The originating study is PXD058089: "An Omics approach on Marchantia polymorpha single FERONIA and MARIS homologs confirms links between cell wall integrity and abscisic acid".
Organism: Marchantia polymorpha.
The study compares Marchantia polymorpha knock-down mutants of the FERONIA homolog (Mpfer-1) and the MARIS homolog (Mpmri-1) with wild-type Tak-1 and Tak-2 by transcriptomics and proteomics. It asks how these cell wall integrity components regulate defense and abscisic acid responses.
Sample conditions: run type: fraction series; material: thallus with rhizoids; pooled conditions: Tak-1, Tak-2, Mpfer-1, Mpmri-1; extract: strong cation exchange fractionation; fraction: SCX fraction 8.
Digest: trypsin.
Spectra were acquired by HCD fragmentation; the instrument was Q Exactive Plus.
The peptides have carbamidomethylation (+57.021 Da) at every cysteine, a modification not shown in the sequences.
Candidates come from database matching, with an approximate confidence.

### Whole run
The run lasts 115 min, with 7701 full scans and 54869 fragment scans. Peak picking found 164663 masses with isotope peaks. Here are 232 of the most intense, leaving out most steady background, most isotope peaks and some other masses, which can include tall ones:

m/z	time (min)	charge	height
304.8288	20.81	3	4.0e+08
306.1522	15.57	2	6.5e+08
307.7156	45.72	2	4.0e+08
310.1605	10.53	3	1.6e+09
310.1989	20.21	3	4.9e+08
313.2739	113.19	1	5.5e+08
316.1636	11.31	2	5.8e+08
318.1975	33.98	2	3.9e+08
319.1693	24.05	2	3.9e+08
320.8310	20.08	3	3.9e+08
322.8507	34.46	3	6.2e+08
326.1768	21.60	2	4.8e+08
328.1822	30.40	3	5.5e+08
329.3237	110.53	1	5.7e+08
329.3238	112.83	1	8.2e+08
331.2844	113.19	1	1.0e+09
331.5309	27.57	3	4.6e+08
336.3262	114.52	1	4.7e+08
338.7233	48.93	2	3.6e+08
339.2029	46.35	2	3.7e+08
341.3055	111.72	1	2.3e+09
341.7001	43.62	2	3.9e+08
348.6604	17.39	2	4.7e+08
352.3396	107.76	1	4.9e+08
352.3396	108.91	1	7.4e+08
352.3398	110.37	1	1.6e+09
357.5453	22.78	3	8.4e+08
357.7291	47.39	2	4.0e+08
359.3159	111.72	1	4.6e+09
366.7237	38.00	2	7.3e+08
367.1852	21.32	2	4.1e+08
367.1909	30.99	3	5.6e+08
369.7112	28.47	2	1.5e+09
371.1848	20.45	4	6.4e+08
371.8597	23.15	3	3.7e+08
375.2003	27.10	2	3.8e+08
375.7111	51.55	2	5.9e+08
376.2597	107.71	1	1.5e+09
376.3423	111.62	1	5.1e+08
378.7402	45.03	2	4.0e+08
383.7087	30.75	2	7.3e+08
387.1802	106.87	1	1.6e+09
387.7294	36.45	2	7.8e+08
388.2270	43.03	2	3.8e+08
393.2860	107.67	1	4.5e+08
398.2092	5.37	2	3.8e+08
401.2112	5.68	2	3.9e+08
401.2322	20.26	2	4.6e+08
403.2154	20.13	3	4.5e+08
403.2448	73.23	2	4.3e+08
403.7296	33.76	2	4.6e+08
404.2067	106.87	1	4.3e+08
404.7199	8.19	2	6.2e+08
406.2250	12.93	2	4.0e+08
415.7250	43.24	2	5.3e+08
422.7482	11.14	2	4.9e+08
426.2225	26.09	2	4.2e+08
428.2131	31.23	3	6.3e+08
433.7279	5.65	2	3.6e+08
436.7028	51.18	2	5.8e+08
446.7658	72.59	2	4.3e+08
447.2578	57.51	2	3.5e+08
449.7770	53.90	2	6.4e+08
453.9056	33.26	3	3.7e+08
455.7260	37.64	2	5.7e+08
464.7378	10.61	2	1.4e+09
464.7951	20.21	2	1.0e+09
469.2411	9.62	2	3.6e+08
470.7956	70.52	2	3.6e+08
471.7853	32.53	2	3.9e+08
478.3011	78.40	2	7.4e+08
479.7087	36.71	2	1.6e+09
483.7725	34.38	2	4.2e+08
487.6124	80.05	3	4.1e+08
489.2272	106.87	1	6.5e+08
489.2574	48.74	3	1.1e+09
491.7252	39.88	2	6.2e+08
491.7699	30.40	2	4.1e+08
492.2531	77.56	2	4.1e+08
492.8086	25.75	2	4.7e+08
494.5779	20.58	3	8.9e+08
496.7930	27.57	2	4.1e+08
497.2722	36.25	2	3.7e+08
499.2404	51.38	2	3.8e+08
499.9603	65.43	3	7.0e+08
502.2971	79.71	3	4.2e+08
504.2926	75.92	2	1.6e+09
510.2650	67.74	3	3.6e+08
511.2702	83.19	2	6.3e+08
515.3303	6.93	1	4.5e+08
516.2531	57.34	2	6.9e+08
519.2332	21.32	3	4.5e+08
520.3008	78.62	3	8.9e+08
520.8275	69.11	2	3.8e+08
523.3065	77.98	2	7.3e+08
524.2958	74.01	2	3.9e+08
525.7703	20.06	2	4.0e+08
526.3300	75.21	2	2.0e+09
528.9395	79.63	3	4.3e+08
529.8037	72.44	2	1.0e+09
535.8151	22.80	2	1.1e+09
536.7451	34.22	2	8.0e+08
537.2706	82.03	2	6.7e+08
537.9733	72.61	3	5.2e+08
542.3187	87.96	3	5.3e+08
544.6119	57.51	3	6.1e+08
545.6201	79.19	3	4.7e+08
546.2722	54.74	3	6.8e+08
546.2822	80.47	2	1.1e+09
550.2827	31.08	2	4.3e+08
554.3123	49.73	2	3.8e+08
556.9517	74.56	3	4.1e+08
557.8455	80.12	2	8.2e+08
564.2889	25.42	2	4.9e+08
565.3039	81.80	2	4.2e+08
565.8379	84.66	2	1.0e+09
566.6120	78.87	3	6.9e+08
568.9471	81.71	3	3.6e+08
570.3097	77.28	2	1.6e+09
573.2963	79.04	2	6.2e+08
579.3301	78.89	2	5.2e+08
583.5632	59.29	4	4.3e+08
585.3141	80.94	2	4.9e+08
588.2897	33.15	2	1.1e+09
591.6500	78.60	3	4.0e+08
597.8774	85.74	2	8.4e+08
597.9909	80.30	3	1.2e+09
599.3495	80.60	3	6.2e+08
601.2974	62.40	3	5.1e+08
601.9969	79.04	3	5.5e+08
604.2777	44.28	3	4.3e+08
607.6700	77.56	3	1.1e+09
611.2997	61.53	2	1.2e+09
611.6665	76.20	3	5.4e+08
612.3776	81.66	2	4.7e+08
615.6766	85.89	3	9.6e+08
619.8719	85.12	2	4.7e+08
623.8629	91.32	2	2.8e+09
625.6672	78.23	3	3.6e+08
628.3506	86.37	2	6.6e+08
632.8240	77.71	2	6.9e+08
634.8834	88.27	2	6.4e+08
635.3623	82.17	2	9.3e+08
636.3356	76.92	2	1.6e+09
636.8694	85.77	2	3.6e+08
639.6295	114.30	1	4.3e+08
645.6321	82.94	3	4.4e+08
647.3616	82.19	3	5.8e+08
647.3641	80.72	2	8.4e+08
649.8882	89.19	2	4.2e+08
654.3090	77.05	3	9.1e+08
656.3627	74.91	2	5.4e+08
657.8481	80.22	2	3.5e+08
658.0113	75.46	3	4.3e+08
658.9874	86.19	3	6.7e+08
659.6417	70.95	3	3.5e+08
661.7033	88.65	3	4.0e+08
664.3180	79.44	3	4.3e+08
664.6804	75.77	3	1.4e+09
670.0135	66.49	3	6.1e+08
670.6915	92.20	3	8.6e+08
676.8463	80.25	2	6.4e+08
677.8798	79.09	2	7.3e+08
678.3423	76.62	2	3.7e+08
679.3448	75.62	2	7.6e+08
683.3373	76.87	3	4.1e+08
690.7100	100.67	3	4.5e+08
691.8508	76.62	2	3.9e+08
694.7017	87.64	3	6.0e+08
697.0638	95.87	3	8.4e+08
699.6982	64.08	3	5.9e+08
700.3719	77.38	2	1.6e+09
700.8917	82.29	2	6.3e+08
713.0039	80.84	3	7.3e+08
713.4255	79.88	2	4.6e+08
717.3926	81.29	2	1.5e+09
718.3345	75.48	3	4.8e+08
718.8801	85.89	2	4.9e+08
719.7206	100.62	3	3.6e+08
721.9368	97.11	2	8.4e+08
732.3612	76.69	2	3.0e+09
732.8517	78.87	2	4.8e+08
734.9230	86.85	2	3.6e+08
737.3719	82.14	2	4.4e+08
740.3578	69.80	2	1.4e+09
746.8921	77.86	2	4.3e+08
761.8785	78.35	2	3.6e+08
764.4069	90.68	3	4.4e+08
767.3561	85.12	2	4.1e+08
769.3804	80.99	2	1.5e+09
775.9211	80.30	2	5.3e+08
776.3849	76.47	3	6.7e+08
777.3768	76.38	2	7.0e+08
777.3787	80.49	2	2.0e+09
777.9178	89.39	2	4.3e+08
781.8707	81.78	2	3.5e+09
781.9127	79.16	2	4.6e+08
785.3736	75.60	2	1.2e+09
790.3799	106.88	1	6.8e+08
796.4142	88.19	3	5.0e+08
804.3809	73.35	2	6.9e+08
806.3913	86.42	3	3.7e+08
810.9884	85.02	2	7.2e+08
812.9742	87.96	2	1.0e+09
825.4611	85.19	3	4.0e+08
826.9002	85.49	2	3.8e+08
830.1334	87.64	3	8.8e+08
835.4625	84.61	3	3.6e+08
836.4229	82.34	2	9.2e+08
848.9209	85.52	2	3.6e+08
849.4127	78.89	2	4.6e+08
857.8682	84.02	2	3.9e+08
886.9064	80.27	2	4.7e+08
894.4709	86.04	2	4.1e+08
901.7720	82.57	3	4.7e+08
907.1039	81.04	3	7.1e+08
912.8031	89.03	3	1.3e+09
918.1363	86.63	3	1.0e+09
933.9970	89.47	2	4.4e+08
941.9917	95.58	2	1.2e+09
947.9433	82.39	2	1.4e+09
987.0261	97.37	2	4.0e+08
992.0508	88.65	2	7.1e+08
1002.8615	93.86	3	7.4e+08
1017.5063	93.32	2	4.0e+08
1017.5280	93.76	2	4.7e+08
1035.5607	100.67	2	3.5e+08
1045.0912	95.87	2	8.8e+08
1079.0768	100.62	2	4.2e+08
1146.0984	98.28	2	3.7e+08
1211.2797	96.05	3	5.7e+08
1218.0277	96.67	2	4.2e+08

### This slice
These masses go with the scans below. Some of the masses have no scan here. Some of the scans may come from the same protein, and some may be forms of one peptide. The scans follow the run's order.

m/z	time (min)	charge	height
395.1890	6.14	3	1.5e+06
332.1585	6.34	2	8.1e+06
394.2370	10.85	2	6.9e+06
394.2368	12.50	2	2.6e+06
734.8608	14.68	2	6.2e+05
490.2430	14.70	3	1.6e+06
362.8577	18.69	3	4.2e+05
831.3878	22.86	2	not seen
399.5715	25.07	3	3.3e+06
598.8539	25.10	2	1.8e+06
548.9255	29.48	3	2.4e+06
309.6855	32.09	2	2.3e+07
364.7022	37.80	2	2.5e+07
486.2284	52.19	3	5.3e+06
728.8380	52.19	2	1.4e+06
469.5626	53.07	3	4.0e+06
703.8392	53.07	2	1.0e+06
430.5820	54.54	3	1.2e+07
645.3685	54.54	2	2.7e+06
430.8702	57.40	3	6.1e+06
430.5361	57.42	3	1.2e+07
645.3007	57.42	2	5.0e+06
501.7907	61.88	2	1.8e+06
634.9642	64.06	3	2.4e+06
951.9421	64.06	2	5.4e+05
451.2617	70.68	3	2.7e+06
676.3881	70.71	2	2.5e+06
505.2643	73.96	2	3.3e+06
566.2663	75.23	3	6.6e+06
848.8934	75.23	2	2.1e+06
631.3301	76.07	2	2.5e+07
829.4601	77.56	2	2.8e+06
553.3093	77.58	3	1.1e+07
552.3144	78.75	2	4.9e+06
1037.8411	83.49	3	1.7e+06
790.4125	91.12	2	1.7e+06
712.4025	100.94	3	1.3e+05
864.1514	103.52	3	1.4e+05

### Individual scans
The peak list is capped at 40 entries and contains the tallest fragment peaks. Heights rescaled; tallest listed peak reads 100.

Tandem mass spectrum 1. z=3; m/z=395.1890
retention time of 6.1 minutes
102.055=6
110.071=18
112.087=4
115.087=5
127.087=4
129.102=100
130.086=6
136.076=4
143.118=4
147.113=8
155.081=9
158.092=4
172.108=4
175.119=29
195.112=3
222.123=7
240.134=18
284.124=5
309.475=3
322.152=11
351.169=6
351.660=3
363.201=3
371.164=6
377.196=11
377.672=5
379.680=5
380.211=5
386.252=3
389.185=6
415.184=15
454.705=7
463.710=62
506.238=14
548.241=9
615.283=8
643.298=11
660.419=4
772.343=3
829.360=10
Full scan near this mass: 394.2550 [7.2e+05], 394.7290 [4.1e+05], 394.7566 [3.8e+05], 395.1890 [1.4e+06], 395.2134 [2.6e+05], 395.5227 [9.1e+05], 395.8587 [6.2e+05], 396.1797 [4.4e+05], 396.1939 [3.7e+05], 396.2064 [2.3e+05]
Rank 1: EKPGEHEAMR
Probability correct: 0.99
From: FHA domain-containing protein (Mp_3g22890, A0AAF6B3R7)
Ion assignments: y8^2+ (463.710); y1 (175.119); imm(H) (110.071); b2-H2O (240.134); y7^2+ (415.184); y4 (506.238); y3 (377.196); y5^2+ (322.152); y5 (643.298); y7 (829.360); int. PG (155.081); y8-H2O^2+ (454.705); a1 (102.055); precursor-H2O^3+ (389.185); y6-H2O^2+ (377.672); int. PGE (284.124); imm(R-NH3) (112.087); y1-NH3 (158.092); int. PG-CO (127.087); y6 (772.343); y8^3+ (309.475)

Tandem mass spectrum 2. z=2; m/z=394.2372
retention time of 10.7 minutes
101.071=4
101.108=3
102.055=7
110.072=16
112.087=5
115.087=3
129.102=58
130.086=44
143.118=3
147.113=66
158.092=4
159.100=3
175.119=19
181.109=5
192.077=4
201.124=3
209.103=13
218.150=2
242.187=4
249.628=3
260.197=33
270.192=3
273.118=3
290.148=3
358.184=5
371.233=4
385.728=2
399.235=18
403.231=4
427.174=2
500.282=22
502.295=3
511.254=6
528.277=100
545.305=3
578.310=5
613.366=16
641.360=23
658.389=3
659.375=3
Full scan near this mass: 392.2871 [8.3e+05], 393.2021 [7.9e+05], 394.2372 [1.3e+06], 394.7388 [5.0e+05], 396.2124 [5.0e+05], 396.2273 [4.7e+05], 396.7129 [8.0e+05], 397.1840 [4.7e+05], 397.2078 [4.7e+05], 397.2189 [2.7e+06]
Rank 1: KLGNDIK
Probability correct: 0.40
Could also be: other (confidence 0.60)
From: non-specific serine/threonine protein kinase (AXG93_4027s1180, A0A176W8B3), if the peptide is right
Ion assignments: b5 (528.277); y1 (147.113); y1-H2O (129.102); y1-NH3 (130.086); y2 (260.197); b6 (641.360); a5 (500.282); a6 (613.366); b5-NH3 (511.254); b2 (242.187); y6 (659.375); a1 (101.108); precursor-NH3^2+ (385.728)

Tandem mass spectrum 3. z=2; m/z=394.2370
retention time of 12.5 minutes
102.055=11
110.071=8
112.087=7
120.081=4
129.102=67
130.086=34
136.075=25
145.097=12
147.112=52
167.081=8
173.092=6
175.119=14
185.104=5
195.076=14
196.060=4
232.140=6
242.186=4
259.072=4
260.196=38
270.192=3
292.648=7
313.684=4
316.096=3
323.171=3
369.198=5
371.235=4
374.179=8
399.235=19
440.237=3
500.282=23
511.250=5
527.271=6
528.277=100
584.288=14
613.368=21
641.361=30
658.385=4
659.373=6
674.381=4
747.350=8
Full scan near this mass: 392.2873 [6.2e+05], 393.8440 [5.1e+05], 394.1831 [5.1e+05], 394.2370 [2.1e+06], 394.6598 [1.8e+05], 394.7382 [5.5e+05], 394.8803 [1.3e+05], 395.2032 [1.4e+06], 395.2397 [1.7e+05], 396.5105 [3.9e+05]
Rank 1: KLGNDIK
Probability correct: 0.60
Could also be: other (confidence 0.40)
From: non-specific serine/threonine protein kinase (AXG93_4027s1180, A0A176W8B3), if the peptide is right
Ion assignments: b5 (528.277); y1-H2O (129.102); y1 (147.112); y2 (260.196); y1-NH3 (130.086); b6 (641.361); a5 (500.282); a6 (613.368); y6 (659.373); b5-NH3 (511.250); b2 (242.186)

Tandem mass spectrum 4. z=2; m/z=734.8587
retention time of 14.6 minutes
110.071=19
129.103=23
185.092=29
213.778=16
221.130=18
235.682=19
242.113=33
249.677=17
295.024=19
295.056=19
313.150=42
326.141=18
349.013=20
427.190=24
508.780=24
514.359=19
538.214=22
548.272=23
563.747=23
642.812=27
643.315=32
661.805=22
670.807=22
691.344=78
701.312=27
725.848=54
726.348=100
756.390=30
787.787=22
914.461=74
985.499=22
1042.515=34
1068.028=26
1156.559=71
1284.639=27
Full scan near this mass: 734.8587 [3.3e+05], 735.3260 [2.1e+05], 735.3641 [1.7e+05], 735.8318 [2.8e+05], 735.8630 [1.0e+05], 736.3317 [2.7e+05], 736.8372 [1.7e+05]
Rank 1: SPGANGAGTPRPGSDK
Probability correct: 0.99
From: RRM domain-containing protein (AXG93_3040s1150, A0A176VZS7)
Ion assignments: precursor-NH3^2+ (726.348); y15^2+ (691.344); y9 (914.461); y12 (1156.559); precursor-H2O^2+ (725.848); b4 (313.150); y11 (1042.515); b3 (242.113); y14^2+ iso1 (643.315); y7 (756.390); b2 (185.092); y14^2+ (642.812); y14 (1284.639); b5 (427.190); y1-H2O (129.103); y10 (985.499); b15^2+ (661.805); b7-NH3 (538.214)

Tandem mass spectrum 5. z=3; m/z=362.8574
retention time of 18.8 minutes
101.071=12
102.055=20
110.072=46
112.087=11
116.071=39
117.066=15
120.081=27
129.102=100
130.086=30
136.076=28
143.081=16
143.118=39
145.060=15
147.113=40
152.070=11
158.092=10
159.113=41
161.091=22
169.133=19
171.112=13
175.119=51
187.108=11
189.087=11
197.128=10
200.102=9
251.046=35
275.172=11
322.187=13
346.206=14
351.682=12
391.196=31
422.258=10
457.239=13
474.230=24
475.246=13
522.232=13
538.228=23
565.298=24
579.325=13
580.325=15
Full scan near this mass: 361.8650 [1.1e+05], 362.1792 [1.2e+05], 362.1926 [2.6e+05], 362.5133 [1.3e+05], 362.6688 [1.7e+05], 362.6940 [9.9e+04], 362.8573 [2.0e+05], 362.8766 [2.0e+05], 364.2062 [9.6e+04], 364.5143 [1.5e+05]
Rank 1: STPVHPSAYK
Probability correct: 0.75
Could also be: other (confidence 0.25)
From: non-specific serine/threonine protein kinase (AXG93_4027s1180, A0A176W8B3), if the peptide is right
Ion assignments: y1-H2O (129.102); imm(H) (110.072); y1 (147.113); y1-NH3 (130.086); imm(Y) (136.076); y5 (565.298); a2 (161.091); y6^2+ (351.682); b2 (189.087)

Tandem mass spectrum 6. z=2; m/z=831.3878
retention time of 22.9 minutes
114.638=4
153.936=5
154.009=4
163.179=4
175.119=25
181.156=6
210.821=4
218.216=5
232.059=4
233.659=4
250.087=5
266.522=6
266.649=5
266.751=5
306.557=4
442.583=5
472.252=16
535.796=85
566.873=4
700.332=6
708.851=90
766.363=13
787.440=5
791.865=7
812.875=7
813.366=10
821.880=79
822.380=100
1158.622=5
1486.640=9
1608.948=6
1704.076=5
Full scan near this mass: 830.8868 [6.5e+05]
Rank 1: no peptide assigned

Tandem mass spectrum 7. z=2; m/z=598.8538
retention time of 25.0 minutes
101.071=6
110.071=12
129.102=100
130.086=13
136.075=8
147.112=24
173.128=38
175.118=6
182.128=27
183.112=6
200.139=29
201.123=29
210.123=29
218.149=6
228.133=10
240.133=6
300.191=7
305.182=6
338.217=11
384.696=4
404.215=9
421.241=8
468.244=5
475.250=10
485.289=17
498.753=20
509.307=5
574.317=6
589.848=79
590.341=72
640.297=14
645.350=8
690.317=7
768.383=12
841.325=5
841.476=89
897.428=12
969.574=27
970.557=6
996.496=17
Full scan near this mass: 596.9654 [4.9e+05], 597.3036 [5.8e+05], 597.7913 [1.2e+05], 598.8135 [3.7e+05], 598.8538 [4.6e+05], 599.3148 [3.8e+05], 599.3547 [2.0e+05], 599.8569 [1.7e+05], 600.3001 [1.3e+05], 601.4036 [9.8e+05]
Rank 1: QVKPVAVAAGEK
Probability correct: 0.99
From: Uncharacterized protein (Mp_3g18960, A0AAF6B2D4)
Ion assignments: y1-H2O (129.102); y9 (841.476); precursor-H2O^2+ (589.848); precursor-NH3^2+ (590.341); a2 (200.139); b2-H2O (210.123); y10 (969.574); y1 (147.112); y10^2+ (485.289); y1-NH3 (130.086); b3-H2O (338.217); b2 (228.133); y5 (475.250); y4 (404.215); y9^2+ (421.241); y7 (645.350); y6 (574.317); a1 (101.071); int. PVAVAA (509.307)

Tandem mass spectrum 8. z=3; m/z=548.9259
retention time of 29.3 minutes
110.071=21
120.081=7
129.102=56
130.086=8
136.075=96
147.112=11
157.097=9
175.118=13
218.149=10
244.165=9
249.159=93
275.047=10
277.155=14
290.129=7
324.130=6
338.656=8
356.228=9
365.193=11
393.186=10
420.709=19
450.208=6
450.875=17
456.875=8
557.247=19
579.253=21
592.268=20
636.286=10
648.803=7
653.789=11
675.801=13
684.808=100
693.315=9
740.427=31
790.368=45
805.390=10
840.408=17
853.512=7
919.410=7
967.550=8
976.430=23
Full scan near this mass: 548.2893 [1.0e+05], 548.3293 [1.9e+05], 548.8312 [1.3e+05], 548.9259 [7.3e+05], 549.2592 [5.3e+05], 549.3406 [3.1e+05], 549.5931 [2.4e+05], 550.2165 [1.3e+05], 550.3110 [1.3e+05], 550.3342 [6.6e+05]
Rank 1: YIPGTHGEPTGGSSER
Probability correct: 0.99
From: Phosphatidic acid phosphatase type 2/haloperoxidase domain-containing protein (AXG93_4804s1070, A0A176VNX7)
Ion assignments: y14^2+ (684.808); imm(Y) (136.075); a2 (249.159); y8 (790.368); y10 (976.430); int. PGTHGE (579.253); imm(H) (110.071); y6 (592.268); y11^2+ (557.247); b2 (277.155); y14-H2O^2+ (675.801); y1 (175.118); int. PGTH (393.186); y13^2+ (636.286); y7 (693.315); y14^3+ (456.875); y9 (919.410); int. PGTHG (450.208); int. HGE (324.130)

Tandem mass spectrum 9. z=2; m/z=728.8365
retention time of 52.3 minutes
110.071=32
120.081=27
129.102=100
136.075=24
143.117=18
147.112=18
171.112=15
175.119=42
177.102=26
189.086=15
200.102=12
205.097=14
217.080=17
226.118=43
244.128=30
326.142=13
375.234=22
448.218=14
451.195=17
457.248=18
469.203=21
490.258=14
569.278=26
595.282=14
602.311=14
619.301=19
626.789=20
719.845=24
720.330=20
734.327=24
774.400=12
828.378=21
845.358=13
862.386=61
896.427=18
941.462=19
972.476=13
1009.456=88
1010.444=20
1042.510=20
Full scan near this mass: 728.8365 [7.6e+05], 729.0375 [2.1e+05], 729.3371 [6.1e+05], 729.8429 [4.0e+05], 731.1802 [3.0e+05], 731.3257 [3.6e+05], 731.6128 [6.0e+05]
Rank 1: GFDKFQDEDSIR
Probability correct: 0.99
From: RRM domain-containing protein (AXG93_3040s1150, A0A176VZS7)
Ion assignments: y8 (1009.456); y7 (862.386); y1 (175.119); int. DK (244.128); imm(F) (120.081); a2 (177.102); y9^2+ (569.278); y6 (734.327); y3 (375.234); y10^2+ (626.789); precursor-NH3^2+ (720.330); y5 (619.301); b2 (205.097); b5 (595.282); b4 (448.218); y4 (490.258); y7-NH3 (845.358)

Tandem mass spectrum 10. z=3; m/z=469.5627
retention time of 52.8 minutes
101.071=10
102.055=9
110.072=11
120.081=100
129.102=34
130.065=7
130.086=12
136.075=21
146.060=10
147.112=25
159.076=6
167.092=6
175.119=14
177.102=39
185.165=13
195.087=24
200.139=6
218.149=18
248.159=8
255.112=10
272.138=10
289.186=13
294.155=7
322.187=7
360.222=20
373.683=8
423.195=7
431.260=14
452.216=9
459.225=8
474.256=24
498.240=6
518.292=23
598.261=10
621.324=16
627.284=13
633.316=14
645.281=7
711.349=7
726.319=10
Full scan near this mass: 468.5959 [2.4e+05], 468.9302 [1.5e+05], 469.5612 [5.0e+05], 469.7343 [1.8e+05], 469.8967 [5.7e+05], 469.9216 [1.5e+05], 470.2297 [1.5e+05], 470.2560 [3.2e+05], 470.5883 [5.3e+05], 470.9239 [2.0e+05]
Rank 1: GFGHVEFDSAAAAK
Probability correct: 0.99
From: RRM domain-containing protein (AXG93_3040s1150, A0A176VZS7)
Ion assignments: imm(F) (120.081); a2 (177.102); y1-H2O (129.102); y1 (147.112); int. GH (195.087); y6 (518.292); y4 (360.222); y2 (218.149); y7 (633.316); y5 (431.260); b6 (627.284); y3 (289.186); y1-NH3 (130.086); imm(H) (110.072); imm(E) (102.055); int. GHV (294.155); int. GHVE (423.195); y2-H2O (200.139); b5 (498.240); int. GH-CO (167.092); int. SA (159.076)

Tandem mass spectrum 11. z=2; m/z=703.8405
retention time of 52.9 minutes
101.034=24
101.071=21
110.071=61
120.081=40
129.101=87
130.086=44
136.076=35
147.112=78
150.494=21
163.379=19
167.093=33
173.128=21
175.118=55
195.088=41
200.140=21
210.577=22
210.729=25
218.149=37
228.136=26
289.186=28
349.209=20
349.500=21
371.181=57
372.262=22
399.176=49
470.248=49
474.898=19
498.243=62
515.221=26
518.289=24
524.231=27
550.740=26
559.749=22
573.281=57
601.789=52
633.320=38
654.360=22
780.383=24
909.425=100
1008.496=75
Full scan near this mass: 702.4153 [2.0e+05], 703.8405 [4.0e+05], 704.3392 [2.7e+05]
Same neutral mass as scan 10, at another charge and at about the same time. The peaks in common include scan 10's b5, y1, y2, y3, y6 and y7.
Rank 1: GFGHVEFDSAAAAK
Probability correct: 0.99
From: RRM domain-containing protein (AXG93_3040s1150, A0A176VZS7)
Ion assignments: y9 (909.425); y1-H2O (129.101); y1 (147.112); y10 (1008.496); b5 (498.243); imm(H) (110.071); a4 (371.181); y11^2+ (573.281); y12^2+ (601.789); a5 (470.248); b4 (399.176); y1-NH3 (130.086); int. GH (195.088); imm(F) (120.081); y7 (633.320); y2 (218.149); int. GH-CO (167.093); y3 (289.186); b10^2+ (524.231); b11-H2O^2+ (550.740); b10-H2O^2+ (515.221); y8 (780.383); y6 (518.289); b11^2+ (559.749); y2-H2O (200.140)

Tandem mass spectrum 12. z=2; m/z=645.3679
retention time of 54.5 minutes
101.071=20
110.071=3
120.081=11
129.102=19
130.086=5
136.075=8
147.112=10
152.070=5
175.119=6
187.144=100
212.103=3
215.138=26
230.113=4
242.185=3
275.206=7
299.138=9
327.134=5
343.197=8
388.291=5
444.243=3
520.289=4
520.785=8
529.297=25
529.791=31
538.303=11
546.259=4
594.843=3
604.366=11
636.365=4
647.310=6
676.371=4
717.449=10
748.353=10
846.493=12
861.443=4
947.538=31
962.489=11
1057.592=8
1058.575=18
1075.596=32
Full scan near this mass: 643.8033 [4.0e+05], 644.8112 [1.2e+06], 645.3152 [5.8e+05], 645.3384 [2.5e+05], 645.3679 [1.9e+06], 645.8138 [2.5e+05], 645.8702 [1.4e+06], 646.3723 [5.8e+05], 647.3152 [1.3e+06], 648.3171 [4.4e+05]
Rank 1: TIQTEISELKK
Probability correct: 0.99
From: Uncharacterized protein (Mp_3g18960, A0AAF6B2D4)
Ion assignments: a2 (187.144); y9 (1075.596); y9-NH3^2+ (529.791); y8 (947.538); b2 (215.138); y9-H2O^2+ (529.297); imm(Q) (101.071); y1-H2O (129.102); y9-NH3 (1058.575); y7 (846.493); y5 (604.366); y9^2+ (538.303); y1 (147.112); y6 (717.449); y9-H2O (1057.592); b3 (343.197); y2 (275.206); y1-NH3 (130.086); y3 (388.291); precursor-H2O^2+ (636.365); int. QT (230.113); y10^2+ (594.843); b4 (444.243); int. LK (242.185); int. QT-H2O (212.103)

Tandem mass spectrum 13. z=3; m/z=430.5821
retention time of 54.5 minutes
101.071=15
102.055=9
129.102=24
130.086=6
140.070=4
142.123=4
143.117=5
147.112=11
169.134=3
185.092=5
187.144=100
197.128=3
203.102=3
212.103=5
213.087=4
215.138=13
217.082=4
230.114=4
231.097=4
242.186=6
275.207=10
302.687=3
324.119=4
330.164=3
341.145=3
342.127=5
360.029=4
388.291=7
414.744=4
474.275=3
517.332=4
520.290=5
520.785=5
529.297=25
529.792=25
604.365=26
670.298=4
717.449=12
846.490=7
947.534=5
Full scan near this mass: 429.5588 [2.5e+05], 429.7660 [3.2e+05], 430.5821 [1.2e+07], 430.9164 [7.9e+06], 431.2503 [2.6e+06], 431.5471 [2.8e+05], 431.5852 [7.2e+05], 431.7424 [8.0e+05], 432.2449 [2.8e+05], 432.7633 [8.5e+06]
Same neutral mass as scan 12, in a different charge state and at about the same time. Recurring here: scan 12's b2, y1, y2, y3, y5, y6, y7 and y8.
Rank 1: TIQTEISELKK
Probability correct: 0.99
From: Uncharacterized protein (Mp_3g18960, A0AAF6B2D4)
Ion assignments: a2 (187.144); y5 (604.365); y9-NH3^2+ (529.792); y9-H2O^2+ (529.297); y1-H2O (129.102); imm(Q) (101.071); b2 (215.138); y6 (717.449); y1 (147.112); y2 (275.207); imm(E) (102.055); y3 (388.291); y7 (846.490); int. LK (242.186); y1-NH3 (130.086); int. QT-H2O (212.103); y8 (947.534); y4 (517.332); y7-H2O^2+ (414.744); int. TE-H2O (213.087); int. SE (217.082); int. QT (230.114); int. TE (231.097); y8^2+ (474.275); b2-H2O (197.128); int. EIS (330.164); y5^2+ (302.687); int. TE-CO (203.102)

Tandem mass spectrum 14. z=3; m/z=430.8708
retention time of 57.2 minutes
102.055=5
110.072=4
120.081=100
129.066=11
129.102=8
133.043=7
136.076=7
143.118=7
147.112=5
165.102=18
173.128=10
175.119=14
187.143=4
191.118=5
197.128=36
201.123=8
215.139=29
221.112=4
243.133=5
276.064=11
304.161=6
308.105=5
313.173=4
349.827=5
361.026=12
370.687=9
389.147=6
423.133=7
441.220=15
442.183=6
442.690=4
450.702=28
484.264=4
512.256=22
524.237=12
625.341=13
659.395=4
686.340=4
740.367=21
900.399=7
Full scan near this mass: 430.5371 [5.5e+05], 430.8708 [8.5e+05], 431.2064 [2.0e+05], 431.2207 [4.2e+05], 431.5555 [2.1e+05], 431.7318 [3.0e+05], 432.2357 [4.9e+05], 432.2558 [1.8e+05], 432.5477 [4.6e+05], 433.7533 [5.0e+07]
Rank 1: EIFCDLAHER isolated at M+1
Probability correct: 0.99
From: RRM domain-containing protein (AXG93_3040s1150, A0A176VZS7)
Ion assignments: imm(F) (120.081); a2 (215.139); y7^2+ (450.702); y4 (512.256); y6 (740.367); y3 (441.220); y1 (175.119); y5 (625.341); y8^2+ (524.237); int. CD (276.064); y6^2+ (370.687); y7 (900.399); imm(C(cam)) (133.043); int. FCD (423.133); y2 (304.161); int. CDL (389.147); int. FC (308.105); y8^3+ (349.827); a1 (102.055); b2 (243.133); y5^2+ (313.173); imm(H) (110.072); y3^2+ (221.112)

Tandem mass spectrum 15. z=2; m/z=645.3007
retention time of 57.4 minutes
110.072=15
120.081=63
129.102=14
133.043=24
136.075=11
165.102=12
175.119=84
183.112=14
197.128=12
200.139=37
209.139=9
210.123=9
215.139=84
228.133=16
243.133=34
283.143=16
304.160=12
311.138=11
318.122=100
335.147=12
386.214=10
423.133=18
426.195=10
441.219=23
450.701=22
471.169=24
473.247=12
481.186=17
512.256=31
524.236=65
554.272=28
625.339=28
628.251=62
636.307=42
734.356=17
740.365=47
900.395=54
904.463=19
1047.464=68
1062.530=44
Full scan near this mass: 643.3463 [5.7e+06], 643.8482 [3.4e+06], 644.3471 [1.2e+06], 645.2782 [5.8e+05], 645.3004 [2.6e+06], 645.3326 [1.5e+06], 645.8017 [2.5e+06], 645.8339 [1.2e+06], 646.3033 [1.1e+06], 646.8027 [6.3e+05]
Rank 1: EIFCDLAHER
Probability correct: 0.99
From: RRM domain-containing protein (AXG93_3040s1150, A0A176VZS7)
Ion assignments: a2 (215.139); y1 (175.119); y8 (1047.464); y8^2+ (524.236); imm(F) (120.081); y7 (900.395); y6 (740.365); b2 (243.133); y4 (512.256); y5 (625.339); imm(C(cam)) (133.043); y3 (441.219); y7^2+ (450.701); int. FCD (423.133); imm(H) (110.072); y2 (304.160)
Likely interfering peptide: QVSAGLNFSPNR (2+, m/z 645.33): b2 (228.133); y3 (386.214); y4 (473.247); y6 (734.356); y8 (904.463); y10 (1062.530)

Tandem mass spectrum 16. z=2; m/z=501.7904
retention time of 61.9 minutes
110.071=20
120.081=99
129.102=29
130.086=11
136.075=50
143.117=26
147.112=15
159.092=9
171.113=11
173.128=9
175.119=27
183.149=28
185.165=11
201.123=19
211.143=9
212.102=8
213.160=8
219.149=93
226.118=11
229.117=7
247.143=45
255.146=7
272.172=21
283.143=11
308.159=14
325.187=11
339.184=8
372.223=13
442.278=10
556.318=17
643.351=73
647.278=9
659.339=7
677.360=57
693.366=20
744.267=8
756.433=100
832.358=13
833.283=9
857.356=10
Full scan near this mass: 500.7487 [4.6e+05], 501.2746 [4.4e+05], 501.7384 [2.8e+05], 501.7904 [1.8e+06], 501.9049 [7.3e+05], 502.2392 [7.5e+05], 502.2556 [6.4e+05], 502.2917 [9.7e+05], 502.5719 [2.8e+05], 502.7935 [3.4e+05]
Rank 1: FVISNAVPR
Probability correct: 0.99
From: SET domain-containing protein (AXG93_4368s1690, A0A176VY23)
Ion assignments: y7 (756.433); imm(F) (120.081); a2 (219.149); y6 (643.351); b2 (247.143); y1 (175.119); int. AV-CO (143.117); y2 (272.172); int. IS (201.123); y5 (556.318); int. AV (171.113); int. VI-CO (185.165); y4 (442.278); int. IS-CO (173.128); int. VI (213.160); y2-NH3 (255.146)

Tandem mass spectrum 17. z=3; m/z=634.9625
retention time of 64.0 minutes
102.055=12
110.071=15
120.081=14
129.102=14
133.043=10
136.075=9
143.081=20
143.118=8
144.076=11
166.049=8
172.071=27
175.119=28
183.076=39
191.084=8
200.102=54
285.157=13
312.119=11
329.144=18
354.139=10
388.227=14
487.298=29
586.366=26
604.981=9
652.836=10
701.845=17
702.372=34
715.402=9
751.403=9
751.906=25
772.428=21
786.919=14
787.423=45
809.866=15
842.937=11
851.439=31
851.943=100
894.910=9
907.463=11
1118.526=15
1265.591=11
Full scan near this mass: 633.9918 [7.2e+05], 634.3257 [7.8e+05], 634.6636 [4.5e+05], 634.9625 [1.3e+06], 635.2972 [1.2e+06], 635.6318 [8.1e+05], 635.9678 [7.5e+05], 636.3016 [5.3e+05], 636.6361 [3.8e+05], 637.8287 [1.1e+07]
Rank 1: NGLSEHFGECGEVVNVR
Probability correct: 0.99
From: RRM domain-containing protein (AXG93_3040s1150, A0A176VZS7)
Ion assignments: y4 (487.298); y1 (175.119); b2 (172.071); y5 (586.366); y7 (772.428); y14^2+ (809.866); y10 (1118.526); imm(H) (110.071); y3 (388.227); imm(F) (120.081); b3 (285.157); imm(E) (102.055); a2 (144.076); y11 (1265.591); int. SEH (354.139); imm(C(cam)) (133.043); y16^2+ (894.910); y6 (715.402)

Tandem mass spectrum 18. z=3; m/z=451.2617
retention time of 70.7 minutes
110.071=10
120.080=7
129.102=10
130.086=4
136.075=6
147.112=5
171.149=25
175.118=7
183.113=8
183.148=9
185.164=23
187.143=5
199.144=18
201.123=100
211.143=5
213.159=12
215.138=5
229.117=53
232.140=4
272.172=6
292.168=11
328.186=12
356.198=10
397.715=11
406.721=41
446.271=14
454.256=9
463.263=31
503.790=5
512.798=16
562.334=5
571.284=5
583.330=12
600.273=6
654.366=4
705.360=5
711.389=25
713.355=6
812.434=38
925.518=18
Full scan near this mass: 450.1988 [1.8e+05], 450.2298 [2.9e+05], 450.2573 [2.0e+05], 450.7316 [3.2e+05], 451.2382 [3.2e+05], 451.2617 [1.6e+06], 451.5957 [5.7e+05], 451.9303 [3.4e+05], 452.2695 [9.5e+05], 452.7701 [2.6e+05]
Rank 1: DLVVLTGAHTIGR
Probability correct: 0.99
From: Peroxidase (MARPO_0008s0232, A0A2R6XN79)
Ion assignments: a2 (201.123); b2 (229.117); y8^2+ (406.721); y8 (812.434); y9^2+ (463.263); y7 (711.389); int. VV-CO (171.149); int. LV-CO (185.164); int. VV (199.144); y9 (925.518); y10^2+ (512.798); y4 (446.271); y5 (583.330); int. LV (213.159); b3 (328.186); y5^2+ (292.168); y8-H2O^2+ (397.715); imm(H) (110.071); y7^2+ (356.198); y9-H2O^2+ (454.256); y1 (175.118); y11^2+ (562.334); y10-H2O^2+ (503.790); int. LT (215.138); int. LT-CO (187.143); y6 (654.366); y2 (232.140)

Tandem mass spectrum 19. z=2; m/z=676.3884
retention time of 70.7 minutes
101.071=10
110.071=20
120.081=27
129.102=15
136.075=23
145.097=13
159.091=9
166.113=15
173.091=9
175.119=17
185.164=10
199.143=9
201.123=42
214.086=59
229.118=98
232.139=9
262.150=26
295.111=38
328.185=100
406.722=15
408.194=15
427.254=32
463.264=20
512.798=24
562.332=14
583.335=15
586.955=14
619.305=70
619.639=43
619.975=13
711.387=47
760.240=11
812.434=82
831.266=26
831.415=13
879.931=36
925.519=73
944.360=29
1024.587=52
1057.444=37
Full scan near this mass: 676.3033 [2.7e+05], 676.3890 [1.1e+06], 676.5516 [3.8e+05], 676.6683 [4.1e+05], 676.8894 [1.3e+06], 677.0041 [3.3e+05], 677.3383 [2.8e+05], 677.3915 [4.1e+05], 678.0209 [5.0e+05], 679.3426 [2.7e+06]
Same neutral mass as scan 18, in a different charge state and at about the same time. The peaks in common include scan 18's y5, y7, y8, y8^2+, y9, y9^2+, y10^2+ and y11^2+.
Rank 1: DLVVLTGAHTIGR
Probability correct: 0.99
From: Peroxidase (MARPO_0008s0232, A0A2R6XN79)
Ion assignments: b3 (328.185); b2 (229.118); y8 (812.434); y9 (925.519); y10 (1024.587); y7 (711.387); a2 (201.123); b4 (427.254); y10^2+ (512.798); imm(H) (110.071); y9^2+ (463.264); y1 (175.119); y5 (583.335); y8^2+ (406.722); y11^2+ (562.332); y2 (232.139); int. VV (199.143)

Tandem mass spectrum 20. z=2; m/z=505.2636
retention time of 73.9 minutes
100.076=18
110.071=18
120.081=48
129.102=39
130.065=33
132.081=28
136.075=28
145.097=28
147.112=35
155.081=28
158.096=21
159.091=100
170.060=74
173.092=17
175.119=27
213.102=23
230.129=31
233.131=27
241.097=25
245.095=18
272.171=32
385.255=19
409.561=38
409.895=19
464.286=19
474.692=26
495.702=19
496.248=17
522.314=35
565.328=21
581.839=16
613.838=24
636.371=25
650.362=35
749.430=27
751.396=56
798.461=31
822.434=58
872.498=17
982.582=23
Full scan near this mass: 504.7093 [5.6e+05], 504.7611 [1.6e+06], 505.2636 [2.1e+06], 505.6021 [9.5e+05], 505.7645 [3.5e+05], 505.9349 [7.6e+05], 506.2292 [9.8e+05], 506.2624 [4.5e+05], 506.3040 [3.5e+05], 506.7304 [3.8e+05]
Rank 1: WADATGFLK isolated at M+1
Probability correct: 0.99
From: N-alpha-acetyltransferase 35, NatC auxiliary subunit (Mp_1g03680, A0AAF6AL66)
Ion assignments: imm(W) (159.091); y8 (822.434); y7 (751.396); imm(F) (120.081); y1-H2O (129.102); y1 (147.112); a2 (230.129); y6 (636.371); y5 (565.328); y4 (464.286); precursor-NH3^2+ (496.248)

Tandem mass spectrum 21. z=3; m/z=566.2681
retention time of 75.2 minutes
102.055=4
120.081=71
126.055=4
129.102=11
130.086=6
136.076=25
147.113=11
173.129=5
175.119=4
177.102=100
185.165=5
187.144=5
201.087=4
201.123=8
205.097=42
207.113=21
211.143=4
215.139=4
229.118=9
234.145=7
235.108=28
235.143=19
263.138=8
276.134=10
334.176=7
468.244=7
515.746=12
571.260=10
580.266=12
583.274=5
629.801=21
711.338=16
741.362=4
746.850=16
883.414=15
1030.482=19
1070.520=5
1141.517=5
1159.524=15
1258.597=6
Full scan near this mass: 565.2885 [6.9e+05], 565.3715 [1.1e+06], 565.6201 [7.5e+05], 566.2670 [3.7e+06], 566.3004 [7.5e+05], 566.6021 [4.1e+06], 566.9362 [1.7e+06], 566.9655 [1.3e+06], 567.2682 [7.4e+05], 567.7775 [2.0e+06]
Rank 1: GFAYVEFGDKDSFSK
Probability correct: 0.99
From: RRM domain-containing protein (AXG93_3040s1150, A0A176VZS7)
Ion assignments: a2 (177.102); imm(F) (120.081); b2 (205.097); int. AY (235.108); imm(Y) (136.076); int. AY-CO (207.113); y11^2+ (629.801); int. YV-CO (235.143); y9 (1030.482); y12^2+ (711.338); y13^2+ (746.850); y10 (1159.524); y8 (883.414); y10^2+ (580.266); y9^2+ (515.746); y1-H2O (129.102); y1 (147.113); b3 (276.134); y10-H2O^2+ (571.260); int. VE (229.118); int. VE-CO (201.123); int. YV (263.138); int. AYV (334.176); y4 (468.244); y2 (234.145); y1-NH3 (130.086); y11 (1258.597); y10-H2O (1141.517); y5 (583.274); imm(E) (102.055)

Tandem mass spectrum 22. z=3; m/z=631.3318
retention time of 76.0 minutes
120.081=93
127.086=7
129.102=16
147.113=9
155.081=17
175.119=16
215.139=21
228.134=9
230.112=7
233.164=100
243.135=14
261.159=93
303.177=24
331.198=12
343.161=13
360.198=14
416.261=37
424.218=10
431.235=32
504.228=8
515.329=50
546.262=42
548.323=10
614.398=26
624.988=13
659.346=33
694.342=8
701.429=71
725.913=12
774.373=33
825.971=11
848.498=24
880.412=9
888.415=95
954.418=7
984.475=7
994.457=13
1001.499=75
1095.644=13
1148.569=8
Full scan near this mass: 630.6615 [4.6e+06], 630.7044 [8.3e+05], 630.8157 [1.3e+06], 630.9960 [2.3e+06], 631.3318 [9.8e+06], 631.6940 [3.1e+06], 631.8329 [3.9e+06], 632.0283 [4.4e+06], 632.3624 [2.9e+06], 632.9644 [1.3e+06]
Rank 1: none found

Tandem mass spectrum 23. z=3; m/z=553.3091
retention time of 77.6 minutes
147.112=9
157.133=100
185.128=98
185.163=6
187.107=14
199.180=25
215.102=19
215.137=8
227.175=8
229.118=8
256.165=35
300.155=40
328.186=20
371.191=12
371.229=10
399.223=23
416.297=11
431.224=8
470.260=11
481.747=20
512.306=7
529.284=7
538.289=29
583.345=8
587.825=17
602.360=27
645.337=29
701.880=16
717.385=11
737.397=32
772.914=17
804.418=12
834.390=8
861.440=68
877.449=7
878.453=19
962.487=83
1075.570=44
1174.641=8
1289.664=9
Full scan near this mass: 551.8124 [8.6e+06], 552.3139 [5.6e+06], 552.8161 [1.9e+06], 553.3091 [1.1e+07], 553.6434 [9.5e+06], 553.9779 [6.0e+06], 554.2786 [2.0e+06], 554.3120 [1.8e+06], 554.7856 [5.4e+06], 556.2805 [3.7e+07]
Rank 1: LAALDVLTGSDGEIRK
Probability correct: 0.99
From: Peroxidase (MARPO_0008s0232, A0A2R6XN79)
Ion assignments: a2 (157.133); b2 (185.128); y9 (962.487); y8 (861.440); y10 (1075.570); int. ALD (300.155); b3 (256.165); y14^2+ (737.397); y10^2+ (538.289); y12^2+ (645.337); y5 (602.360); int. ALDV (399.223); int. LDV (328.186); y9^2+ (481.747); int. DV (215.102); y11^2+ (587.825); y15^2+ (772.914); y13^2+ (701.880); int. DV-CO (187.107); int. AALD (371.191); y7 (804.418); y3 (416.297); y6 (717.385); int. VLTG (371.229); y1 (147.112); y12 (1289.664); b6 (583.345); y11 (1174.641); y8^2+ (431.224); int. LD (229.118); int. LT (215.137); y10-H2O^2+ (529.284)

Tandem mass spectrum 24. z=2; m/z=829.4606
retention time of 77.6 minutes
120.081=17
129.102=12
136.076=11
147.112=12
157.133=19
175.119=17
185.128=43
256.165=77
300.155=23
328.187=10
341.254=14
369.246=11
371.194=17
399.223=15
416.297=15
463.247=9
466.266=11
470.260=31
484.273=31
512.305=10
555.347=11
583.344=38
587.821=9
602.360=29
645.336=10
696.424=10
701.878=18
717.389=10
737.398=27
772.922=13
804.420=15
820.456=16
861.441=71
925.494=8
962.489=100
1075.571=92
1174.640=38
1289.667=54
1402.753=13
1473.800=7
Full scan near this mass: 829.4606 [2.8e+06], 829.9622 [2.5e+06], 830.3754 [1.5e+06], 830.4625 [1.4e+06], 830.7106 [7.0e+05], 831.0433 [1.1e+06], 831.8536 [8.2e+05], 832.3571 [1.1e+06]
The same neutral mass as scan 23, at another charge and at about the same time. The peaks in common include that scan's y10, y11, y11^2+, y12, y12^2+, y13^2+, y14^2+ and y15^2+.
Rank 1: LAALDVLTGSDGEIRK
Probability correct: 0.99
From: Peroxidase (MARPO_0008s0232, A0A2R6XN79)
Ion assignments: y9 (962.489); y10 (1075.571); b3 (256.165); y8 (861.441); y12 (1289.667); b2 (185.128); y11 (1174.640); b6 (583.344); b5 (484.273); y5 (602.360); y14^2+ (737.398); int. ALD (300.155); a2 (157.133); y13^2+ (701.878); int. AALD (371.194); precursor-H2O^2+ (820.456); y7 (804.420); int. ALDV (399.223); y3 (416.297); a4 (341.254); y15^2+ (772.922); y13 (1402.753); y1-H2O (129.102); y1 (147.112); b4 (369.246); a6 (555.347); b5-H2O (466.266); y6 (717.389); b7 (696.424); y12^2+ (645.336); int. LDV (328.187); y11^2+ (587.821); y14 (1473.800)

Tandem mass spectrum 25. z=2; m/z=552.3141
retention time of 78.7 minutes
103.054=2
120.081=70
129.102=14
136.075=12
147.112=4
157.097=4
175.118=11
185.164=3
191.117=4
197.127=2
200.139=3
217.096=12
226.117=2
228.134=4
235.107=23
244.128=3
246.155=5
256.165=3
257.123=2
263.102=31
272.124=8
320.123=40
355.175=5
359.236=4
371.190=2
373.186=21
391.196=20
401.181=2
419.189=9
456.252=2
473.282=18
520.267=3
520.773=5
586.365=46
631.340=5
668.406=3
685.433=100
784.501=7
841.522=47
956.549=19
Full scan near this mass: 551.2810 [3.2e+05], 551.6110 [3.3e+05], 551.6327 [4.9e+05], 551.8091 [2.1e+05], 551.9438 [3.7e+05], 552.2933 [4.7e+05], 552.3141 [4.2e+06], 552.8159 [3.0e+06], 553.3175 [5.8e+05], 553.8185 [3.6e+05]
Rank 1: FDGVVLNLAR
Probability correct: 0.99
From: Protein kinase domain-containing protein (AXG93_773s1210, A0A176WBX1)
Ion assignments: y6 (685.433); imm(F) (120.081); y8 (841.522); y5 (586.365); b3 (320.123); b2 (263.102); a2 (235.107); a4 (391.196); y9 (956.549); y4 (473.282); int. GV-CO (129.102); y1 (175.118); b4 (419.189); int. DGV (272.124); y7 (784.501); b6 (631.340); y2 (246.155); int. LN (228.134); y3 (359.236); int. GV (157.097); int. GVV (256.165); y6-NH3 (668.406); int. LN-CO (200.139); int. DGVV (371.190); y4-NH3 (456.252); b4-H2O (401.181)

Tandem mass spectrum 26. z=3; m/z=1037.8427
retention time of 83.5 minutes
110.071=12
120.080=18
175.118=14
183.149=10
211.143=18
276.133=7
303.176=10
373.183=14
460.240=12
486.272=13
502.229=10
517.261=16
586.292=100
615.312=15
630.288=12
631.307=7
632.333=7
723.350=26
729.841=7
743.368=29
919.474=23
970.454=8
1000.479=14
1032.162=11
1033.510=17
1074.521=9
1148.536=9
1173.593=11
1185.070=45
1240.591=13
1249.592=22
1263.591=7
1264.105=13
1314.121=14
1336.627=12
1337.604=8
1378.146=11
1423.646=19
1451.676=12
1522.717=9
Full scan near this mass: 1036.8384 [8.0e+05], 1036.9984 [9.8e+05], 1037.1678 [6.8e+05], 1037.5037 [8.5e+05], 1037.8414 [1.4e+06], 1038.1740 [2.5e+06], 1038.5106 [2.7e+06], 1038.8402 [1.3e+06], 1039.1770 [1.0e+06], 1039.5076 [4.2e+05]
Rank 1: LPFQEQPSFVSSELVSSTDNPVHPGEGAR
Probability correct: 0.99
From: Protein kinase domain-containing protein (AXG93_773s1210, A0A176WBX1)
Ion assignments: y6 (586.292); y23^2+ (1185.070); b6 (743.368); y7 (723.350); y9 (919.474); y12 (1249.592); y14 (1423.646); imm(F) (120.080); b2 (211.143); y10 (1033.510); y10^2+ (517.261); b5 (615.312); int. PFQ (373.183); y1 (175.118); y24-NH3^2+ (1240.591); b4 (486.272); int. PFQEQ (630.288); imm(H) (110.071); y9^2+ (460.240); y13 (1336.627); b10 (1173.593); precursor-NH3^3+ (1032.162); y3 (303.176); a2 (183.149); int. PFQE (502.229); y11 (1148.536); b9 (1074.521); y15 (1522.717); b23^2+ (1263.591); int. FQ (276.133)

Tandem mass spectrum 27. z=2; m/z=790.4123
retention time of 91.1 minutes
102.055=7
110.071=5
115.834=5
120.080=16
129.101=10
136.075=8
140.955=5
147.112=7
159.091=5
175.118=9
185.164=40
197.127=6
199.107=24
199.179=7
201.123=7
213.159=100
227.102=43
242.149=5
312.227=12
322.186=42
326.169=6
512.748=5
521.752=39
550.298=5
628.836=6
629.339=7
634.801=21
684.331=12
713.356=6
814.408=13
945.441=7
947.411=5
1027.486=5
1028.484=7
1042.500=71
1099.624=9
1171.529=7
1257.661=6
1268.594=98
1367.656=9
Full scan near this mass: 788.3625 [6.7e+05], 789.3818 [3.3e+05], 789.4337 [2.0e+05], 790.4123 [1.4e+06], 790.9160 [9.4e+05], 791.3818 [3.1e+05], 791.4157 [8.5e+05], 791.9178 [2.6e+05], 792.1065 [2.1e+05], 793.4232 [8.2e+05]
Rank 1: IVVPEPMTYLDFR
Probability correct: 0.99
From: N-alpha-acetyltransferase 35, NatC auxiliary subunit (Mp_1g03680, A0AAF6AL66)
Ion assignments: b2 (213.159); y10 (1268.594); y8 (1042.500); int. PE (227.102); y2 (322.186); a2 (185.164); y8^2+ (521.752); int. PE-CO (199.107); y10^2+ (634.801); imm(F) (120.080); y6 (814.408); b3 (312.227); y11^2+ (684.331); y11 (1367.656); y1 (175.118); imm(Y) (136.075); y7 (945.441); imm(E) (102.055); y5 (713.356); int. VP (197.127); int. VPE (326.169); y8-H2O^2+ (512.748); y4 (550.298)

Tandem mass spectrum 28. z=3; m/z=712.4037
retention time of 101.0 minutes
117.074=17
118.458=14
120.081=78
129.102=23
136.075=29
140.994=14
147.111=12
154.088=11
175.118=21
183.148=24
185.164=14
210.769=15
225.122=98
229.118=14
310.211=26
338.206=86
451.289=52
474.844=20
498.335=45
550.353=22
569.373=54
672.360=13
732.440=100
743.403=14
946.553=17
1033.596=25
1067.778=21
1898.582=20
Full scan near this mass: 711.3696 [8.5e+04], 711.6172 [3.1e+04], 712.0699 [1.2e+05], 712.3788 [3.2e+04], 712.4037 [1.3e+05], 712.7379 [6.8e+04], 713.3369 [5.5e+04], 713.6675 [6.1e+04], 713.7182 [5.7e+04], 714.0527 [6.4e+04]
Rank 1: no reliable match

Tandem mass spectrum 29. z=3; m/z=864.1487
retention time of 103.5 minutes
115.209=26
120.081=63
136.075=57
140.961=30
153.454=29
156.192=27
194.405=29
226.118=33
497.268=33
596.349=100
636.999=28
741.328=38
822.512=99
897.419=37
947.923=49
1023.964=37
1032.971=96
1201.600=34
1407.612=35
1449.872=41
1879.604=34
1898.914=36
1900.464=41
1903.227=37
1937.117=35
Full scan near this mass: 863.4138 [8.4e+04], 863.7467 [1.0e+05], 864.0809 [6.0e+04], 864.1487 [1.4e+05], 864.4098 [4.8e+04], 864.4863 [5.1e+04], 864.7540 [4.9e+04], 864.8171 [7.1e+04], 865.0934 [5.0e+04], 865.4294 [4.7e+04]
Rank 1: none found

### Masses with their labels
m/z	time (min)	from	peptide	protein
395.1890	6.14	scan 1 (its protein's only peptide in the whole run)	EKPGEHEAMR	FHA domain-containing protein (A0AAF6B3R7) (rests on one peptide)
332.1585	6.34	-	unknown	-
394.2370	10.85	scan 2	KLGNDIK (only a guess)	non-specific serine/threonine protein kinase (A0A176W8B3), if the peptide is right
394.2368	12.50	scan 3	KLGNDIK (uncertain)	non-specific serine/threonine protein kinase (A0A176W8B3), if the peptide is right
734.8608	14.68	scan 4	SPGANGAGTPRPGSDK	RRM domain-containing protein (A0A176VZS7)
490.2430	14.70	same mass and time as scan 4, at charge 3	SPGANGAGTPRPGSDK	RRM domain-containing protein (A0A176VZS7)
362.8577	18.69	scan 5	STPVHPSAYK (uncertain)	non-specific serine/threonine protein kinase (A0A176W8B3), if the peptide is right
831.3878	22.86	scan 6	unknown	-
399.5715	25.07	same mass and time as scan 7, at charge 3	QVKPVAVAAGEK	Uncharacterized protein (A0AAF6B2D4)
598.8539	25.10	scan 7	QVKPVAVAAGEK	Uncharacterized protein (A0AAF6B2D4)
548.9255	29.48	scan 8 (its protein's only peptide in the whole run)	YIPGTHGEPTGGSSER	Phosphatidic acid phosphatase type 2/haloperoxidase domain-containing protein (A0A176VNX7) (rests on one peptide)
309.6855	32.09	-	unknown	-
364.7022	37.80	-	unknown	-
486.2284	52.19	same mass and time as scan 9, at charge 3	GFDKFQDEDSIR	RRM domain-containing protein (A0A176VZS7)
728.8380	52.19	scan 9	GFDKFQDEDSIR	RRM domain-containing protein (A0A176VZS7)
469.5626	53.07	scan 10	GFGHVEFDSAAAAK	RRM domain-containing protein (A0A176VZS7)
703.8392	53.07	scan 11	GFGHVEFDSAAAAK	RRM domain-containing protein (A0A176VZS7)
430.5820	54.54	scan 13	TIQTEISELKK	Uncharacterized protein (A0AAF6B2D4)
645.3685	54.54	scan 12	TIQTEISELKK	Uncharacterized protein (A0AAF6B2D4)
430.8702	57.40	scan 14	EIFCDLAHER isolated at M+1	RRM domain-containing protein (A0A176VZS7)
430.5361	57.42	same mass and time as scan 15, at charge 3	EIFCDLAHER	RRM domain-containing protein (A0A176VZS7)
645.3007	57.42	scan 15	EIFCDLAHER	RRM domain-containing protein (A0A176VZS7)
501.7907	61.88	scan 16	FVISNAVPR	SET domain-containing protein (A0A176VY23)
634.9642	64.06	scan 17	NGLSEHFGECGEVVNVR	RRM domain-containing protein (A0A176VZS7)
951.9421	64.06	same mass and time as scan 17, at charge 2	NGLSEHFGECGEVVNVR	RRM domain-containing protein (A0A176VZS7)
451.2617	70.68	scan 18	DLVVLTGAHTIGR	Peroxidase (A0A2R6XN79)
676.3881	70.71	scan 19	DLVVLTGAHTIGR	Peroxidase (A0A2R6XN79)
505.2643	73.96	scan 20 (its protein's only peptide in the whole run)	WADATGFLK isolated at M+1	N-alpha-acetyltransferase 35, NatC auxiliary subunit (A0AAF6AL66) (rests on one peptide)
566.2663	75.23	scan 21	GFAYVEFGDKDSFSK	RRM domain-containing protein (A0A176VZS7)
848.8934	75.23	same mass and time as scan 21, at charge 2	GFAYVEFGDKDSFSK	RRM domain-containing protein (A0A176VZS7)
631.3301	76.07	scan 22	unknown	-
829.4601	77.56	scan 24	LAALDVLTGSDGEIRK	Peroxidase (A0A2R6XN79)
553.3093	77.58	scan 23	LAALDVLTGSDGEIRK	Peroxidase (A0A2R6XN79)
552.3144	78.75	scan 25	FDGVVLNLAR	Protein kinase domain-containing protein (A0A176WBX1)
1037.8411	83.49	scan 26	LPFQEQPSFVSSELVSSTDNPVHPGEGAR	Protein kinase domain-containing protein (A0A176WBX1)
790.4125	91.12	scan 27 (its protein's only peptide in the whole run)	IVVPEPMTYLDFR	N-alpha-acetyltransferase 35, NatC auxiliary subunit (A0AAF6AL66) (rests on one peptide)
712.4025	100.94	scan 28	unknown	-
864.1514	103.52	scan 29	unknown	-

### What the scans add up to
- Scans 4, 9, 10, 11, 14, 15, 17 and 21: 6 peptides of RRM domain-containing protein (AXG93_3040s1150, A0A176VZS7). These scans cover residues 340-353, 367-376, 392-407, 413-441 and 453-467 of its 570 residues.
- Scans 7, 12 and 13: 2 peptides of Uncharacterized protein (Mp_3g18960, A0AAF6B2D4). These scans cover residues 160-182 of its 313 residues.
- Scans 18, 19, 23 and 24: 2 peptides of Peroxidase (MARPO_0008s0232, A0A2R6XN79). These scans cover residues 187-199 and 303-318 of its 325 residues.
- Scans 20 and 27: 2 peptides of N-alpha-acetyltransferase 35, NatC auxiliary subunit (Mp_1g03680, A0AAF6AL66). These scans cover residues 36-44 and 642-654 of its 753 residues.
- Scans 25 and 26: 2 peptides of Protein kinase domain-containing protein (AXG93_773s1210, A0A176WBX1). These scans cover residues 307-316 and 568-596 of its 1059 residues.